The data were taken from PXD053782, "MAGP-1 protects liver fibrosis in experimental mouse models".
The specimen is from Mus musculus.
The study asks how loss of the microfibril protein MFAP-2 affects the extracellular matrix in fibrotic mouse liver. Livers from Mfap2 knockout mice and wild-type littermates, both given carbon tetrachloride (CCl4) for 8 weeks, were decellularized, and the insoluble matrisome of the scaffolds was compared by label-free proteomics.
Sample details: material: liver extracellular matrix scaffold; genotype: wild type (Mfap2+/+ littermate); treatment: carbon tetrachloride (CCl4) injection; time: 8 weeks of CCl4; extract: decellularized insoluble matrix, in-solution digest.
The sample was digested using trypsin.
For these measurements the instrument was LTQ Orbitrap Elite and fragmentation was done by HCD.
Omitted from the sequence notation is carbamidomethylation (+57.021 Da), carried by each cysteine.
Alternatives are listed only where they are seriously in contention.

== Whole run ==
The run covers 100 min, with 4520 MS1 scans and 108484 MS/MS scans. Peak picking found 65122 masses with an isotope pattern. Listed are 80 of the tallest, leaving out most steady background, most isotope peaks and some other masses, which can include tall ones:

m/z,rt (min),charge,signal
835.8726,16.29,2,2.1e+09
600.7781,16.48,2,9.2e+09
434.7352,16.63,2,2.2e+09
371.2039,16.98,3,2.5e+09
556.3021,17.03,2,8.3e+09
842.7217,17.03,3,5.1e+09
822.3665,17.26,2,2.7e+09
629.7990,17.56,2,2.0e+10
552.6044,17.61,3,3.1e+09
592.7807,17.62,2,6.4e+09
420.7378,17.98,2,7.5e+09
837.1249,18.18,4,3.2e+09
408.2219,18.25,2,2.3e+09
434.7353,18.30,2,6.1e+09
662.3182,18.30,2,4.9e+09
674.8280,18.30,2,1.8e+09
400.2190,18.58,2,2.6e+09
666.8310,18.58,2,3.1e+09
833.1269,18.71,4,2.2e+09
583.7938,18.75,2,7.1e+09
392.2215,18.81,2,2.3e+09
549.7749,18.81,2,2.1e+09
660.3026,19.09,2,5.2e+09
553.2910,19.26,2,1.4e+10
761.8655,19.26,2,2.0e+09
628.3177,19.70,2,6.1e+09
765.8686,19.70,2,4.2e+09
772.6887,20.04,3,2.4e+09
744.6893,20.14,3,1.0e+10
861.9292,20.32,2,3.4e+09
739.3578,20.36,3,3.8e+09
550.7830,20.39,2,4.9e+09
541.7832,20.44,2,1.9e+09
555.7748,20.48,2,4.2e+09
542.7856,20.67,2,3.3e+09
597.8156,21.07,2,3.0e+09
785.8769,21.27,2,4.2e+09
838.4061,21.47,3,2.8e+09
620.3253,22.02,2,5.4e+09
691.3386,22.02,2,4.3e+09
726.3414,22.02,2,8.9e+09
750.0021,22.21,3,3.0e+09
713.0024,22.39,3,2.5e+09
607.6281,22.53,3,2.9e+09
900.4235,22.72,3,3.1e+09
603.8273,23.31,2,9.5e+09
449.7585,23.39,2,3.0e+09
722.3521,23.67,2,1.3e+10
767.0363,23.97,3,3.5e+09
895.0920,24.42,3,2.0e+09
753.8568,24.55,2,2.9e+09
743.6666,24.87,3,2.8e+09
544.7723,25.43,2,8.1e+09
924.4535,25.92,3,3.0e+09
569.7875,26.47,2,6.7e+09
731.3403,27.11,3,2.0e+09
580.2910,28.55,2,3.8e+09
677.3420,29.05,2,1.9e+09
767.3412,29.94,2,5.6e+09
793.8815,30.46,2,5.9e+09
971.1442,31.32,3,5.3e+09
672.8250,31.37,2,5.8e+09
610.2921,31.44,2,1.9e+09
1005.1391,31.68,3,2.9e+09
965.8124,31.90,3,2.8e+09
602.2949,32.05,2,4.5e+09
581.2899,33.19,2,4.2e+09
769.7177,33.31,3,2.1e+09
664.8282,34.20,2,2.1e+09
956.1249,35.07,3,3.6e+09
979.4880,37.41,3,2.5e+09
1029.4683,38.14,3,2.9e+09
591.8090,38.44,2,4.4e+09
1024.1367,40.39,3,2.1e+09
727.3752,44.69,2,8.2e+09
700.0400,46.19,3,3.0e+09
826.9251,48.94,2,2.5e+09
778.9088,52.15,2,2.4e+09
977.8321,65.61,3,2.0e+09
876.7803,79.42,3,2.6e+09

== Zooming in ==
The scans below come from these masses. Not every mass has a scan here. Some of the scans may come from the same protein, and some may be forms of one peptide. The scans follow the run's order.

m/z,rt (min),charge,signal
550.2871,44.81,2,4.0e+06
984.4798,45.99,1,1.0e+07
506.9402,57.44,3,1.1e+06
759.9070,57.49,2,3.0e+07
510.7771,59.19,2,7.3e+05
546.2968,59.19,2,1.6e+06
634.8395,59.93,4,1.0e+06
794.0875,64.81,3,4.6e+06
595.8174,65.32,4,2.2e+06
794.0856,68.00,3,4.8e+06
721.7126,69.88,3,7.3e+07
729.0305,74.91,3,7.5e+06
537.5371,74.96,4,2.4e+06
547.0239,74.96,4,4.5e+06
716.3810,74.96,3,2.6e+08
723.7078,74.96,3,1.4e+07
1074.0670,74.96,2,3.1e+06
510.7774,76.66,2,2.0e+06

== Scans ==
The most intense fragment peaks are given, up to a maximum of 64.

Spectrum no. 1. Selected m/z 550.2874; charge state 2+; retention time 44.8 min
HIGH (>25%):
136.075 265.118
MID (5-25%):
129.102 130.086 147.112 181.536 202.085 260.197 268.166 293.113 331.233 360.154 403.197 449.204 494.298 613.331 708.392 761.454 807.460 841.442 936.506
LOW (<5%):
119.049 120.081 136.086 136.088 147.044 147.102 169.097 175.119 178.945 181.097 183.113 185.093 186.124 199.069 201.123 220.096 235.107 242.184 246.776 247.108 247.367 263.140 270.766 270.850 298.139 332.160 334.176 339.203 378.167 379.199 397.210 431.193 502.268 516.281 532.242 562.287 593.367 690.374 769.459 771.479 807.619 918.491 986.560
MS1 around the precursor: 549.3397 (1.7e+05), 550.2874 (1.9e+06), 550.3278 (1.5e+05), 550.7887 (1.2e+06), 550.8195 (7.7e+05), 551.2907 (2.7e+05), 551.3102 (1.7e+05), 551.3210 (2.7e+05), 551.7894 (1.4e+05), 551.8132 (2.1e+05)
Peaks accounted for: y1 +K 147.112, y2 +L 260.197, y3 +A 331.233, y4 +Y 494.298, y5 +V 593.367, y6 +S(+27.99) 708.392, y7 +V 807.460, y8 +E 936.506, b2 +YE 293.113, y1-18 129.102, y1-17 130.086, y2-18 242.184, y8-18 918.491, a2 265.118, internal YA 235.107, internal VY 263.140, internal VYA 334.176, internal S(+27.99)VY-18 360.154, internal S(+27.99)VY 378.167, internal S(+27.99)VYA 449.204, Y immonium 136.075
Call: YEVS(+27.99)VYALK
Match confidence: 90%
Competing matches: none found
Protein: Fibronectin (Fn1, P11276)

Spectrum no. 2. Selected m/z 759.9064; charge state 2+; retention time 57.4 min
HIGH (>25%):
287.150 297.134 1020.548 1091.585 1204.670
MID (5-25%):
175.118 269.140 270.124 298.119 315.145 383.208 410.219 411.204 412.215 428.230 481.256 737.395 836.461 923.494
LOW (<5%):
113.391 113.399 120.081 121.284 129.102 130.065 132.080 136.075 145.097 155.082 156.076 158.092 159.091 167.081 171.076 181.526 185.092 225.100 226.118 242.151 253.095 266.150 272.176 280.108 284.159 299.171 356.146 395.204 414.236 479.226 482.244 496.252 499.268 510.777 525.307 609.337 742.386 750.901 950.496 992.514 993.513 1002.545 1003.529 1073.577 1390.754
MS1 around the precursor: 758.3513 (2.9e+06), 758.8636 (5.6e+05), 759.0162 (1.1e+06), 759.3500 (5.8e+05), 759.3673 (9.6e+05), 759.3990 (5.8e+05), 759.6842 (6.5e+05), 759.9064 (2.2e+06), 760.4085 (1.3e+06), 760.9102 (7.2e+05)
Peaks accounted for: y1 +R 175.118, y3 +GY 395.204, y4 +T 496.252, y5 +L 609.337, y6 +Q 737.395, y7 +V 836.461, y8 +S 923.494, y9 +P 1020.548, y9^2 510.777, y10 +A 1091.585, y11 +I 1204.670, y12 +W 1390.754, b2 +QW 315.145, b3 +I 428.230, b4 +A 499.268, y1-17 158.092, y4-17 479.226, y9-18 1002.545, y9-17 1003.529, y10-18 1073.577, b2-18 297.134, b2-17 298.119, b3-18 410.219, b3-17 411.204, b4-18 481.256, b4-17 482.244, a2 287.150, precursor-18^2 750.901, internal PS-18 167.081, internal PS 185.092, internal QL 242.151, internal PSV-18 266.150, internal PSV 284.159, internal PSVQL 525.307, Y immonium 136.075, W immonium 159.091
Call: QWIAPSVQLTGYR
Match confidence: 99%
Competing matches: none found
Protein: Fibronectin (Fn1, P11276)

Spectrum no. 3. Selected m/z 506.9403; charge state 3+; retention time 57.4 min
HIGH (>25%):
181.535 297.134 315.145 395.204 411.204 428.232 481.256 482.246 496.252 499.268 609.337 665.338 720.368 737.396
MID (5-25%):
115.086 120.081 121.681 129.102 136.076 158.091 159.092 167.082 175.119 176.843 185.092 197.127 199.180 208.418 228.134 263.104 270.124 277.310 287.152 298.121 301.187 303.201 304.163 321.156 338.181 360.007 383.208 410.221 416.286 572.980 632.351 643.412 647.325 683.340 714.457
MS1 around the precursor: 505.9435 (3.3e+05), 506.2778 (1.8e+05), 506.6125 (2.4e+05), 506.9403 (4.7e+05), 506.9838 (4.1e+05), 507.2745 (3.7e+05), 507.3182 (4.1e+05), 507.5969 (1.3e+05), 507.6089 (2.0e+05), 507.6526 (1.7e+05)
Same neutral mass as scan 2, at another charge and at about the same time. Recurring here: that scan's b2, b3, b4, y1, y3, y4, y5 and y6.
Peaks accounted for: y1 +R 175.119, y2 +Y 338.181, y3 +G 395.204, y4 +T 496.252, y5 +L 609.337, y6 +Q 737.396, b2 +QW 315.145, b3 +I 428.232, b4 +A 499.268, y1-17 158.091, y2-17 321.156, y6-17 720.368, b2-18 297.134, b2-17 298.121, b3-18 410.221, b3-17 411.204, b4-18 481.256, b4-17 482.246, b6-18 665.338, a2 287.152, internal PS-18 167.082, internal PS 185.092, internal VQ 228.134, Y immonium 136.076, W immonium 159.092
Call: QWIAPSVQLTGYR
Match confidence: 99%
Competing matches: none found
Protein: Fibronectin (Fn1, P11276)

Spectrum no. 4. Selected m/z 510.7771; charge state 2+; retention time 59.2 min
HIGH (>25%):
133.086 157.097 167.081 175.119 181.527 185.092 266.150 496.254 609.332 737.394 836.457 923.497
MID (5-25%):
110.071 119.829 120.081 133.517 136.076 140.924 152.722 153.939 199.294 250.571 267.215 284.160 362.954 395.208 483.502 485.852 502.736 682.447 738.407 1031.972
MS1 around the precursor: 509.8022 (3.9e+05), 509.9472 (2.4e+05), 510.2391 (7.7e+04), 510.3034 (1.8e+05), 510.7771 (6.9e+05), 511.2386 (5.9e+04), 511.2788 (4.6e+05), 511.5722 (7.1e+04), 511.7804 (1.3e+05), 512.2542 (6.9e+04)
Against scan 2, this peptide measures about 498.26 Da lighter. Shared peaks include scan 2's y1, y3, y4, y5, y6, y7 and y8.
Peaks accounted for: y1 +R 175.119, y3 +GY 395.208, y4 +T 496.254, y5 +L 609.332, y6 +Q 737.394, y7 +V 836.457, y8 +S 923.497, b2 +PS 185.092, b3 +V 284.160, b2-18 167.081, b3-18 266.150, a2 157.097, Y immonium 136.076
Call: PSVQLTGYR
Match confidence: 99%
Competing matches: none found
Protein: Fibronectin (Fn1, P11276)

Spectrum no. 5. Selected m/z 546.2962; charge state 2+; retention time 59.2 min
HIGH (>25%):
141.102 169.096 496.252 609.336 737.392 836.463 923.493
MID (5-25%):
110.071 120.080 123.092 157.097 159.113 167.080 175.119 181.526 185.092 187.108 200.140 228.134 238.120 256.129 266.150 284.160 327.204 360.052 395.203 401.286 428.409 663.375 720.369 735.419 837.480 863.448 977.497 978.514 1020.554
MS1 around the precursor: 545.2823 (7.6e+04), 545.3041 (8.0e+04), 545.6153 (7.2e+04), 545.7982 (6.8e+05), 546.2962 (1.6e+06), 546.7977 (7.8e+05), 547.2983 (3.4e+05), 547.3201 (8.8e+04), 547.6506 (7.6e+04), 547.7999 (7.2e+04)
Compared with scan 4, the neutral mass is about 71.04 Da heavier. The two peak together, so the shorter may have broken off the longer in the ion source. Shared peaks include that scan's y1, y3, y4, y5, y6, y7 and y8. Moved by the same mass: scan 4's b2 to 256.129 (b3 here).
Peaks accounted for: y1 +R 175.119, y3 +GY 395.203, y4 +T 496.252, y5 +L 609.336, y6 +Q 737.392, y7 +V 836.463, y8 +S 923.493, y9 +P 1020.554, b2 +AP 169.096, b3 +S 256.129, y6-17 720.369, b3-18 238.120, a2 141.102, a3 228.134, internal PS-28 157.097, internal SV-28 159.113, internal PS-18 167.080, internal PS 185.092, internal SV 187.108, internal PSV-18 266.150, internal PSV 284.160
Call: APSVQLTGYR
Match confidence: 99%
Competing matches: none found
Protein: Fibronectin (Fn1, P11276)

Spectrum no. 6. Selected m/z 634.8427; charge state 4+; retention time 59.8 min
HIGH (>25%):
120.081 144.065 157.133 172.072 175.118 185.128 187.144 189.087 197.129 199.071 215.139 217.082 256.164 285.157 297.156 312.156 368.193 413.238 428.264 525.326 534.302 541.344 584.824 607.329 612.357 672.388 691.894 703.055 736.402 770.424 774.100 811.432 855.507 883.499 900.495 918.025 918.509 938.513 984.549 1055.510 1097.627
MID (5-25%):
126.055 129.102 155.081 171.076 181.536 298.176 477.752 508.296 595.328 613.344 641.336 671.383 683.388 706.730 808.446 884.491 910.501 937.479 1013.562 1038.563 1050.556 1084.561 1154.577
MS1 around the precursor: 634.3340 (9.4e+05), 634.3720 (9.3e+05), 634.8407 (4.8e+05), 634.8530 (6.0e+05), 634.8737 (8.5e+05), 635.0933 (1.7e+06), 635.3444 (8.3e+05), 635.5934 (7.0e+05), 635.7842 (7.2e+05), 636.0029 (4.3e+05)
Peaks accounted for: y1 +R 175.118, y4 +PPR 525.326, y5 +S 612.357, y7^2 +NV 413.238, y8^2 +E 477.752, y9^2 +L 534.302, y10^2 +T 584.824, y12^2 +IT 691.894, y17^2 918.025, y20^3 +TS(+27.99)R 736.402, y21^3 +L 774.100, b2 +DT 217.082, b10 1055.510, b11 +V 1154.577, y4-17 508.296, y5-17 595.328, y7-17 808.446, y8-17 937.479, y9-17 1050.556, y12-17^2 683.388, b2-18 199.071, b3-18 312.156, a2 189.087, internal TL-28 187.144, internal TL-18 197.129, internal TL 215.139, internal QGV 285.157, internal PAQ 297.156
Call: DTLTS(+27.99)RPAQGVITTLENVSPPRR
Match confidence: 75%
Competing matches: DTLT(+27.99)SRPAQGVITTLENVSPPRR (15%)
Positional isomers that this scan does not fully resolve.
Protein: Fibronectin (Fn1, P11276)

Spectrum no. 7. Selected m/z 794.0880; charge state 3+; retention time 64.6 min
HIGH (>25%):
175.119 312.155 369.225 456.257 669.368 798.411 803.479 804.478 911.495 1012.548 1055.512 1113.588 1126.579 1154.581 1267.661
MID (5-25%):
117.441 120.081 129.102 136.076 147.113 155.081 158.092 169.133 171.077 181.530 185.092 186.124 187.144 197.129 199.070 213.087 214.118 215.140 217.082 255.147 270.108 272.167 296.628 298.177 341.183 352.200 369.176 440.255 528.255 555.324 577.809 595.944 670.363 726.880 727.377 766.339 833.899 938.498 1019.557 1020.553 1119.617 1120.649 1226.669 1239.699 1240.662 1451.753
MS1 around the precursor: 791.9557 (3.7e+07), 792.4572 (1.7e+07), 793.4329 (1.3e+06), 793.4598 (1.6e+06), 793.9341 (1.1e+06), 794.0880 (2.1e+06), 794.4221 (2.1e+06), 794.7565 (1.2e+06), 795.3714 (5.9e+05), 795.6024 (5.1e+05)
Peaks accounted for: y1 +R 175.119, y3 +PP 369.225, y4 +S 456.257, y5 +V 555.324, y6 +N 669.368, y7 +E 798.411, y8 +L 911.495, y9 +T 1012.548, y10 +T 1113.588, y11 +I 1226.669, b2 +DT 217.082, b10 1055.512, b10^2 528.255, b11 +V 1154.581, b12 +I 1267.661, y1-17 158.092, y2-17 255.147, y3-17 352.200, b2-18 199.070, b3-18 312.155, b14-18 1451.753, a11 1126.579, internal SP 185.092, internal NV-28 186.124, internal TL-28 187.144, internal TL-18 197.129, internal NV 214.118, internal TL 215.140
Call: DTLTS(+27.99)RPAQGVITTLENVSPPR
Match confidence: 70%
Competing matches: DTLT(+27.99)SRPAQGVITTLENVSPPR (15%)
Positional isomers that this scan does not fully resolve.
Protein: Fibronectin (Fn1, P11276)

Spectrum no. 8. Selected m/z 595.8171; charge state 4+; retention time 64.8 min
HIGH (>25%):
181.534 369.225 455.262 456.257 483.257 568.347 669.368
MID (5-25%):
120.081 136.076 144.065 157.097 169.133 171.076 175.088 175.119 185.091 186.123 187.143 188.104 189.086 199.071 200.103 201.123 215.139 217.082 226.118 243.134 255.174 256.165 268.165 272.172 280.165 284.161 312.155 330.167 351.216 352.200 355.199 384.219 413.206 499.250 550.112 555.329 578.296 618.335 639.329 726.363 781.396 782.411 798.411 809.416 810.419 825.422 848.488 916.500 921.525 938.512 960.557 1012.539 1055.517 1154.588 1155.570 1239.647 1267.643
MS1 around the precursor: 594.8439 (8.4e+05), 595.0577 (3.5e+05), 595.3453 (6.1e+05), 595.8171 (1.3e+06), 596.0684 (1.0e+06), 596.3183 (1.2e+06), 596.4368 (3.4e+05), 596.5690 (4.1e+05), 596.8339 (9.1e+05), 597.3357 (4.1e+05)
Peaks accounted for: y1 +R 175.119, y2 +P 272.172, y3 +P 369.225, y4 +S 456.257, y5 +V 555.329, y6 +N 669.368, y7 +E 798.411, y9 +TL 1012.539, b2 +DT 217.082, b3 +L 330.167, b10 1055.517, b11 +V 1154.588, y3-18 351.216, y3-17 352.200, b2-18 199.071, b3-18 312.155, b4-18 413.206, a2 189.086, internal GV 157.097, internal SP 185.091, internal TL-28 187.143, internal AQ 200.103, internal TL 215.139, internal LE 243.134, internal VSP 284.161
Call: DTLTS(+27.99)RPAQGVITTLENVSPPR
Match confidence: 80%
Competing matches: DTLT(+27.99)SRPAQGVITTLENVSPPR (5%); none of these (15%)
Positional isomers that this scan does not fully resolve.
Protein: Fibronectin (Fn1, P11276)

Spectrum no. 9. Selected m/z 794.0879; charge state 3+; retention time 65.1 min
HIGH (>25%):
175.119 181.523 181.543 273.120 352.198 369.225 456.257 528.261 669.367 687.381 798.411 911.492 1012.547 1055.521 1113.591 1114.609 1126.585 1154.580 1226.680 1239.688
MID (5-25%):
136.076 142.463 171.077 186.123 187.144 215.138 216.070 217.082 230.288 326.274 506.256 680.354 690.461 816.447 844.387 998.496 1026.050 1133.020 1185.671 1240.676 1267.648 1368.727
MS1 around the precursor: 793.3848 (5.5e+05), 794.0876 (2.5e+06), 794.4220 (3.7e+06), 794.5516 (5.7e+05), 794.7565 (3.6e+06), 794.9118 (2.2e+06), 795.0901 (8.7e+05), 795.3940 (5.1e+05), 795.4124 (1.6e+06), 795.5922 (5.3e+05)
Peaks accounted for: y1 +R 175.119, y3 +PP 369.225, y4 +S 456.257, y6 +NV 669.367, y7 +E 798.411, y8 +L 911.492, y9 +T 1012.547, y10 +T 1113.591, y11 +I 1226.680, y19^2 1026.050, b2 +DT 217.082, b9 998.496, b10 +G 1055.521, b10^2 528.261, b11 +V 1154.580, b12 +I 1267.648, b13 +T 1368.727, y3-17 352.198, a11 1126.585, internal TL-28 187.144, internal TL 215.138
Call: DTLTS(+27.99)RPAQGVITTLENVSPPR
Match confidence: 70%
Competing matches: DTLT(+27.99)SRPAQGVITTLENVSPPR (15%)
Positional isomers that this scan does not fully resolve.
Protein: Fibronectin (Fn1, P11276)

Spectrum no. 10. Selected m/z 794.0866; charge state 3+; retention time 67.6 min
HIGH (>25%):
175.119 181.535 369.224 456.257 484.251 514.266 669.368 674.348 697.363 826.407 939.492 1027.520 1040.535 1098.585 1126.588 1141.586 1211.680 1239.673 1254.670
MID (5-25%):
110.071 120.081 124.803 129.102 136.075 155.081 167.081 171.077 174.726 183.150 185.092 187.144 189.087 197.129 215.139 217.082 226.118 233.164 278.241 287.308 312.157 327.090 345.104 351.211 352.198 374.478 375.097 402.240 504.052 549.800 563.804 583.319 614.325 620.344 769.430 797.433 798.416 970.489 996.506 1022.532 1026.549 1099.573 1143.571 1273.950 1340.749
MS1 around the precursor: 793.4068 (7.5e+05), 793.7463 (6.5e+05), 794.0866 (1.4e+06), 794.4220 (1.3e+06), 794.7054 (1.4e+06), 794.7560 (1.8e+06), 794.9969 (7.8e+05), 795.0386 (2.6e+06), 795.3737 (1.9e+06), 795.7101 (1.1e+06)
Peaks accounted for: y1 +R 175.119, y3 +PP 369.224, y4 +S(+27.99) 484.251, y5 +V 583.319, y6 +N 697.363, y7 +E 826.407, y8 +L 939.492, y9 +T 1040.535, y10 +T 1141.586, y11 +I 1254.670, b2 +DT 217.082, b6 674.348, b9 +PAQ 970.489, b10 +G 1027.520, b10^2 514.266, b11 +V 1126.588, b12 +I 1239.673, b12^2 620.344, y3-18 351.211, y3-17 352.198, y9-18 1022.532, b3-18 312.157, a2 189.087, a11 1098.585, a12 1211.680, internal TL-28 187.144, internal TL-18 197.129, internal TL 215.139
Call: DTLTSRPAQGVITTLENVS(+27.99)PPR
Match confidence: 85%
Competing matches: none of these (15%)
Protein: Fibronectin (Fn1, P11276)

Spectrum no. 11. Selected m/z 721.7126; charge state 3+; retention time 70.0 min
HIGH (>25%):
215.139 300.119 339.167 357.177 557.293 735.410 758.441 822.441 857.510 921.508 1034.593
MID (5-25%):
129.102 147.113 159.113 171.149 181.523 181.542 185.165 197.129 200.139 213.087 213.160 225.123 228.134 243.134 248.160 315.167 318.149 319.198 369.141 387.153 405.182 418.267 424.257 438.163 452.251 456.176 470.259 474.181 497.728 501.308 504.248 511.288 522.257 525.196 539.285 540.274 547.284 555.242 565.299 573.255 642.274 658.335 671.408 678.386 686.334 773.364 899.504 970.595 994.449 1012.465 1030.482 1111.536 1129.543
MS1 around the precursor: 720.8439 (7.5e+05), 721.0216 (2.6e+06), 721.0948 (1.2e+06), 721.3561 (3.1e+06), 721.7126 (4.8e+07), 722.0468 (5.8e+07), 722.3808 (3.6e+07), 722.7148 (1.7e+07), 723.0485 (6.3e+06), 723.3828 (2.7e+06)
Peaks accounted for: y1 +K 147.113, y2 +T 248.160, y3 +A 319.198, y4 +V 418.267, y5 +M(+15.99) 565.299, y6 +L 678.386, y7 +G 735.410, y8 +S 822.441, y9 +V 921.508, y10 +I 1034.593, b2 +EI 243.134, b3 +N 357.177, b4 +L 470.259, b5 +S 557.293, b11 1129.543, y1-18 129.102, y5-64 501.308, y7-64 671.408, y8-64 758.441, y9-64 857.510, y10-64 970.595, b2-18 225.123, b3-18 339.167, b4-18 452.251, b5-18 539.285, b10-18 1012.465, b11-18 1111.536, a2 215.139, internal VI-28 185.165, internal IN-28 200.139, internal PD 213.087, internal VI 213.160, internal IN 228.134, internal SPD 300.119, internal NLS 315.167, internal GLM(+15.99) 318.149, internal SPDS 387.153, internal SGLM(+15.99) 405.182, internal PDSSS 474.181, internal PDSSSV 573.255
Call: EINLSPDSSSVIVSGLM(+15.99)VATK
Match confidence: 99%
Competing matches: none found
Protein: Fibronectin (Fn1, P11276)

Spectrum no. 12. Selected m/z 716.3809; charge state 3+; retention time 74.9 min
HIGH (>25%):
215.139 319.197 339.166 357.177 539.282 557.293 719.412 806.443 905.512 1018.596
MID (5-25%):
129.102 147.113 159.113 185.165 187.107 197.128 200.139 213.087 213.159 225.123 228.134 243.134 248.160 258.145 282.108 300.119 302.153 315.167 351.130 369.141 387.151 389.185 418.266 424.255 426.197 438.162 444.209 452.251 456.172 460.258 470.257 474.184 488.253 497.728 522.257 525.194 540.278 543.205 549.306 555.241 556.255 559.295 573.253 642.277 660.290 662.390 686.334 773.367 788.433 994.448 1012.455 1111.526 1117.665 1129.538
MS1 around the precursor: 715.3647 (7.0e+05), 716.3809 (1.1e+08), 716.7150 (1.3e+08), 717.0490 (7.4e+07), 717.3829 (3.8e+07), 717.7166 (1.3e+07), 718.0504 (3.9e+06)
Against scan 11, the neutral mass is about 16.00 Da lighter. Recurring here: scan 11's b3, b4, b5, b11, y1, y2, y3 and y4. Moved by the same mass: that scan's y5 to 549.306, y6 to 662.390, y7 to 719.412, y8 to 806.443, y9 to 905.512.
Peaks accounted for: y1 +K 147.113, y2 +T 248.160, y3 +A 319.197, y4 +V 418.266, y5 +M 549.306, y6 +L 662.390, y7 +G 719.412, y8 +S 806.443, y9 +V 905.512, y10 +I 1018.596, y11 +V 1117.665, b2 +EI 243.134, b3 +N 357.177, b4 +L 470.257, b5 +S 557.293, b11 1129.538, y1-18 129.102, y8-18 788.433, b2-18 225.123, b3-18 339.166, b4-18 452.251, b5-18 539.282, b10-18 1012.455, b11-18 1111.526, a2 215.139, internal SV-28 159.113, internal VI-28 185.165, internal SV 187.107, internal IN-28 200.139, internal PD 213.087, internal VI 213.159, internal IN 228.134, internal SGL 258.145, internal SPD-18 282.108, internal SPD 300.119, internal GLM 302.153, internal NLS 315.167, internal SPDS 387.151, internal SGLM 389.185, internal PDSSS 474.184, internal PDSSSV 573.253
Call: EINLSPDSSSVIVSGLMVATK
Match confidence: 99%
Competing matches: none found
Protein: Fibronectin (Fn1, P11276)

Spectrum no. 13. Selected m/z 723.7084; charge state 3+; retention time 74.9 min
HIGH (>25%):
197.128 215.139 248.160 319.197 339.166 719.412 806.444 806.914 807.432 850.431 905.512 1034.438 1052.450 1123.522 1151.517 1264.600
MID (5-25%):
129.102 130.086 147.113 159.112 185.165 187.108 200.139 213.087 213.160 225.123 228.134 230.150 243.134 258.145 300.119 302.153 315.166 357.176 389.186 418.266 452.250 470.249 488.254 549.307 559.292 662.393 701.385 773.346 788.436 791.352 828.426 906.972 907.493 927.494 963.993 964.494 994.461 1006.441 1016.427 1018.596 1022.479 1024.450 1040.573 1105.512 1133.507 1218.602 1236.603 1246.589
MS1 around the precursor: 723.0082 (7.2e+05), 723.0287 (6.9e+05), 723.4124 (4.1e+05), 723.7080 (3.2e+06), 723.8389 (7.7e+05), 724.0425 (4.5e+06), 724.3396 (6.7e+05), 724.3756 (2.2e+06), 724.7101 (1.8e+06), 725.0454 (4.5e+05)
Against scan 12, the neutral mass is about 21.98 Da heavier. The peaks in common include that scan's y3, y4, y5, y6, y7, y8, y9 and y10. Shifted by that mass: scan 12's b11 to 1151.517.
Peaks accounted for: y1 +K 147.113, y2 +T 248.160, y3 +A 319.197, y4 +V 418.266, y5 +M 549.307, y6 +L 662.393, y7 +G 719.412, y8 +S 806.444, y9 +V 905.512, y10 +I 1018.596, y16^2 806.914, y17^2 +S 850.431, y18^2 +L 906.972, y19^2 +N 963.993, b2 +EI 243.134, b3 +N 357.176, b7 791.352, b10 +SSS 1052.450, b11 +V 1151.517, b12 +I 1264.600, y1-18 129.102, y1-17 130.086, y2-18 230.150, y8-18 788.436, b2-18 225.123, b3-18 339.166, b4-18 452.250, b7-18 773.346, b10-18 1034.438, b11-18 1133.507, b12-18 1246.589, a2 215.139, a10 1024.450, a11 1123.522, a12 1236.603, internal SV-28 159.112, internal VI-28 185.165, internal SV 187.108, internal IN-28 200.139, internal VI 213.160, internal IN 228.134, internal SGL 258.145, internal GLM 302.153, internal NLS 315.166, internal SGLM 389.186, y19^2 M+1 964.494
Call: EINLSPDSSSVIVSGLMVATK with a sodium ion in place of a proton (+21.982 Da) (unlocalised)
Match confidence: 90%
Competing matches: none found
Protein: Fibronectin (Fn1, P11276)

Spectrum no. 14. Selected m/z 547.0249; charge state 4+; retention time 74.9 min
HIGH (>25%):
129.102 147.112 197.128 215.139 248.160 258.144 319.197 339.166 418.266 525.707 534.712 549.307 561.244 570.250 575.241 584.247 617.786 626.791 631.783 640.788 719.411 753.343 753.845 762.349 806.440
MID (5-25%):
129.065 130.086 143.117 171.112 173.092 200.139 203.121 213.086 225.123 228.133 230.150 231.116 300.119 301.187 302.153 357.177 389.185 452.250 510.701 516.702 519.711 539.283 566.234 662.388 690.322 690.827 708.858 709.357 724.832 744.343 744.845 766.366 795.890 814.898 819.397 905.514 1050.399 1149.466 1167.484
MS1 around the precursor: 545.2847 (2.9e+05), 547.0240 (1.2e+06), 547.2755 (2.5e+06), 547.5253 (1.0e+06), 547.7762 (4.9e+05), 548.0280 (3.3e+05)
Against scan 12, the neutral mass is about 37.95 Da heavier. Shared peaks include that scan's y2, y3, y4, y5, y6, y7, y8 and y9. Shifted by that mass: scan 12's b11 to 1167.484.
Peaks accounted for: y1 +K 147.112, y2 +T 248.160, y3 +A 319.197, y4 +V 418.266, y5 +M 549.307, y6 +L 662.388, y7 +G 719.411, y8 +S 806.440, y9 +V 905.514, y15^2 766.366, y16^2 +P 814.898, b3 +EIN 357.177, b11 1167.484, y1-18 129.102, y1-17 130.086, y2-18 230.150, y3-18 301.187, b2-18 225.123, b3-18 339.166, b4-18 452.250, b5-18 539.283, b10-18 1050.399, b11-18 1149.466, a2 215.139, internal GL-28 143.117, internal GL 171.112, internal AT 173.092, internal IN-28 200.139, internal MV-28 203.121, internal IN 228.133, internal MV 231.116, internal SGL 258.144, internal GLM 302.153, internal SGLM 389.185
Call: EINLSPDSSSVIVSGLMVATK, carrying a calcium ion in place of two protons (+37.947 Da) at an undetermined site
Match confidence: 90%
Competing matches: none found
Protein: Fibronectin (Fn1, P11276)

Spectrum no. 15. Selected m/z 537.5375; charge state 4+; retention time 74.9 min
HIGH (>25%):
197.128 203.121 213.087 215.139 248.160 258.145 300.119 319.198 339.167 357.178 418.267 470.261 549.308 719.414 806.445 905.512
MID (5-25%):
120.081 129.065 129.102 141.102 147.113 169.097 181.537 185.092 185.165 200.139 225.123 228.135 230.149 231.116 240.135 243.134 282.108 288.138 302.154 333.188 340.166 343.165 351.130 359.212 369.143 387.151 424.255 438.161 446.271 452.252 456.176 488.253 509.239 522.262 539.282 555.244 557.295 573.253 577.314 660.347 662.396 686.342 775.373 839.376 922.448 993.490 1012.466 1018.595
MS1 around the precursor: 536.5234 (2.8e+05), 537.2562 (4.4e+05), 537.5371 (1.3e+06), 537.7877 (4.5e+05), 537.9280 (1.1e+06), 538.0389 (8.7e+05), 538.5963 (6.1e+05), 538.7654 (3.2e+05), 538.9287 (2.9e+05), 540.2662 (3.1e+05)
The same neutral mass as scan 12, in a different charge state and at about the same time. Recurring here: scan 12's y3, y4, y5, y6, y7, y8, y9 and y10.
Peaks accounted for: y1 +K 147.113, y2 +T 248.160, y3 +A 319.198, y4 +V 418.267, y5 +M 549.308, y6 +L 662.396, y7 +G 719.414, y8 +S 806.445, y9 +V 905.512, y10 +I 1018.595, b2 +EI 243.134, b3 +N 357.178, b4 +L 470.261, b5 +S 557.295, y1-18 129.102, y2-18 230.149, b2-18 225.123, b3-18 339.167, b4-18 452.252, b5-18 539.282, b8-17 839.376, b10-18 1012.466, a2 215.139, internal SP 185.092, internal IN-28 200.139, internal PD 213.087, internal IN 228.135, internal SGL-18 240.135, internal SGL 258.145, internal SPD-18 282.108, internal SPD 300.119, internal GLM 302.154, internal SPDS 387.151, internal PDSSSV 573.253
Call: EINLSPDSSSVIVSGLMVATK
Match confidence: 99%
Competing matches: none found
Protein: Fibronectin (Fn1, P11276)
Another precursor seems to contribute: MVGVPAAFDM(+15.99)MLTGR/3 at m/z 537.93, with b2 231.116, b3 288.138, y3 333.188, y4 446.271, y5 577.314

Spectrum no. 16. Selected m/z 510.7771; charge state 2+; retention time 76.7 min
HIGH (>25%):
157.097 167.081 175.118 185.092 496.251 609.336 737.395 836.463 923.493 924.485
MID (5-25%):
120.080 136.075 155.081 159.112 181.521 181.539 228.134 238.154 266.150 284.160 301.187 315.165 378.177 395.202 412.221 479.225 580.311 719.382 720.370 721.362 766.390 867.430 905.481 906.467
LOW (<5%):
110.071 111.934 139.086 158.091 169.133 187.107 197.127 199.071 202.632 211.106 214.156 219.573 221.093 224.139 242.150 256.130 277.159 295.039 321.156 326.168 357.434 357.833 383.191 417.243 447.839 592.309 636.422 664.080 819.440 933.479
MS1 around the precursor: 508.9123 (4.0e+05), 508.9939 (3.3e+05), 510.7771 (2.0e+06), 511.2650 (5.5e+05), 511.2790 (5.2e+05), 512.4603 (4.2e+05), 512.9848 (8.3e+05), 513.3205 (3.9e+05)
Same precursor as scan 4, but 18 min later. Recurring here: that scan's b3, y1, y3, y4, y5, y6, y7 and y8.
Peaks accounted for: y1 +R 175.118, y3 +GY 395.202, y4 +T 496.251, y5 +L 609.336, y6 +Q 737.395, y7 +V 836.463, y8 +S 923.493, b2 +PS 185.092, b3 +V 284.160, b4 +Q 412.221, y1-17 158.091, y2-17 321.156, y3-17 378.177, y4-17 479.225, y5-17 592.309, y6-18 719.382, y6-17 720.370, y7-17 819.440, y8-18 905.481, y8-17 906.467, b2-18 167.081, b3-18 266.150, a2 157.097, internal SV-28 159.112, internal SV 187.107, internal QL-28 214.156, internal GY 221.093, internal VQ 228.134, internal QL 242.150, internal SVQ 315.165, Y immonium 136.075
Call: PSVQLTGYR
Match confidence: 99%
Competing matches: none found
Protein: Fibronectin (Fn1, P11276)

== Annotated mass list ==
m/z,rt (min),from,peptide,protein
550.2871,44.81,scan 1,YEVS(+27.99)VYALK,Fn1
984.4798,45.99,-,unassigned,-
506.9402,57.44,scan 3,QWIAPSVQLTGYR,Fn1
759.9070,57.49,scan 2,QWIAPSVQLTGYR,Fn1
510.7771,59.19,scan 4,PSVQLTGYR,Fn1
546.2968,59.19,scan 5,APSVQLTGYR,Fn1
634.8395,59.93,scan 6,DTLTS(+27.99)RPAQGVITTLENVSPPRR (site uncertain),Fn1
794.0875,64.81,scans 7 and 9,DTLTS(+27.99)RPAQGVITTLENVSPPR (site uncertain),Fn1
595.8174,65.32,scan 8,DTLTS(+27.99)RPAQGVITTLENVSPPR (site uncertain),Fn1
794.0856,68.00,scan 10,DTLTSRPAQGVITTLENVS(+27.99)PPR,Fn1
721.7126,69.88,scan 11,EINLSPDSSSVIVSGLM(+15.99)VATK,Fn1
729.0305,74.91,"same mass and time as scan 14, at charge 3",EINLSPDSSSVIVSGLMVATK with a calcium ion in place of two protons (+37.947 Da); the site is not settled,Fn1
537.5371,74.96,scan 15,EINLSPDSSSVIVSGLMVATK,Fn1
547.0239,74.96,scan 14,EINLSPDSSSVIVSGLMVATK with a calcium ion in place of two protons (+37.947 Da) (unlocalised),Fn1
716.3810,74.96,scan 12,EINLSPDSSSVIVSGLMVATK,Fn1
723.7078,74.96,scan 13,EINLSPDSSSVIVSGLMVATK with a sodium ion in place of a proton (+21.982 Da); the site is not settled,Fn1
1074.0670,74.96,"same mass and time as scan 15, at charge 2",EINLSPDSSSVIVSGLMVATK,Fn1
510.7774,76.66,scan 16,PSVQLTGYR,Fn1

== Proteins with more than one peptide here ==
- Scans 1, 2, 3, 4, 5, 6, 7, 8, 9, 10, 11, 12, 13, 14, 15 and 16: 7 peptides of Fibronectin (Fn1, P11276). These scans cover residues 1831-1843 and 1857-1909 of its 2477 residues.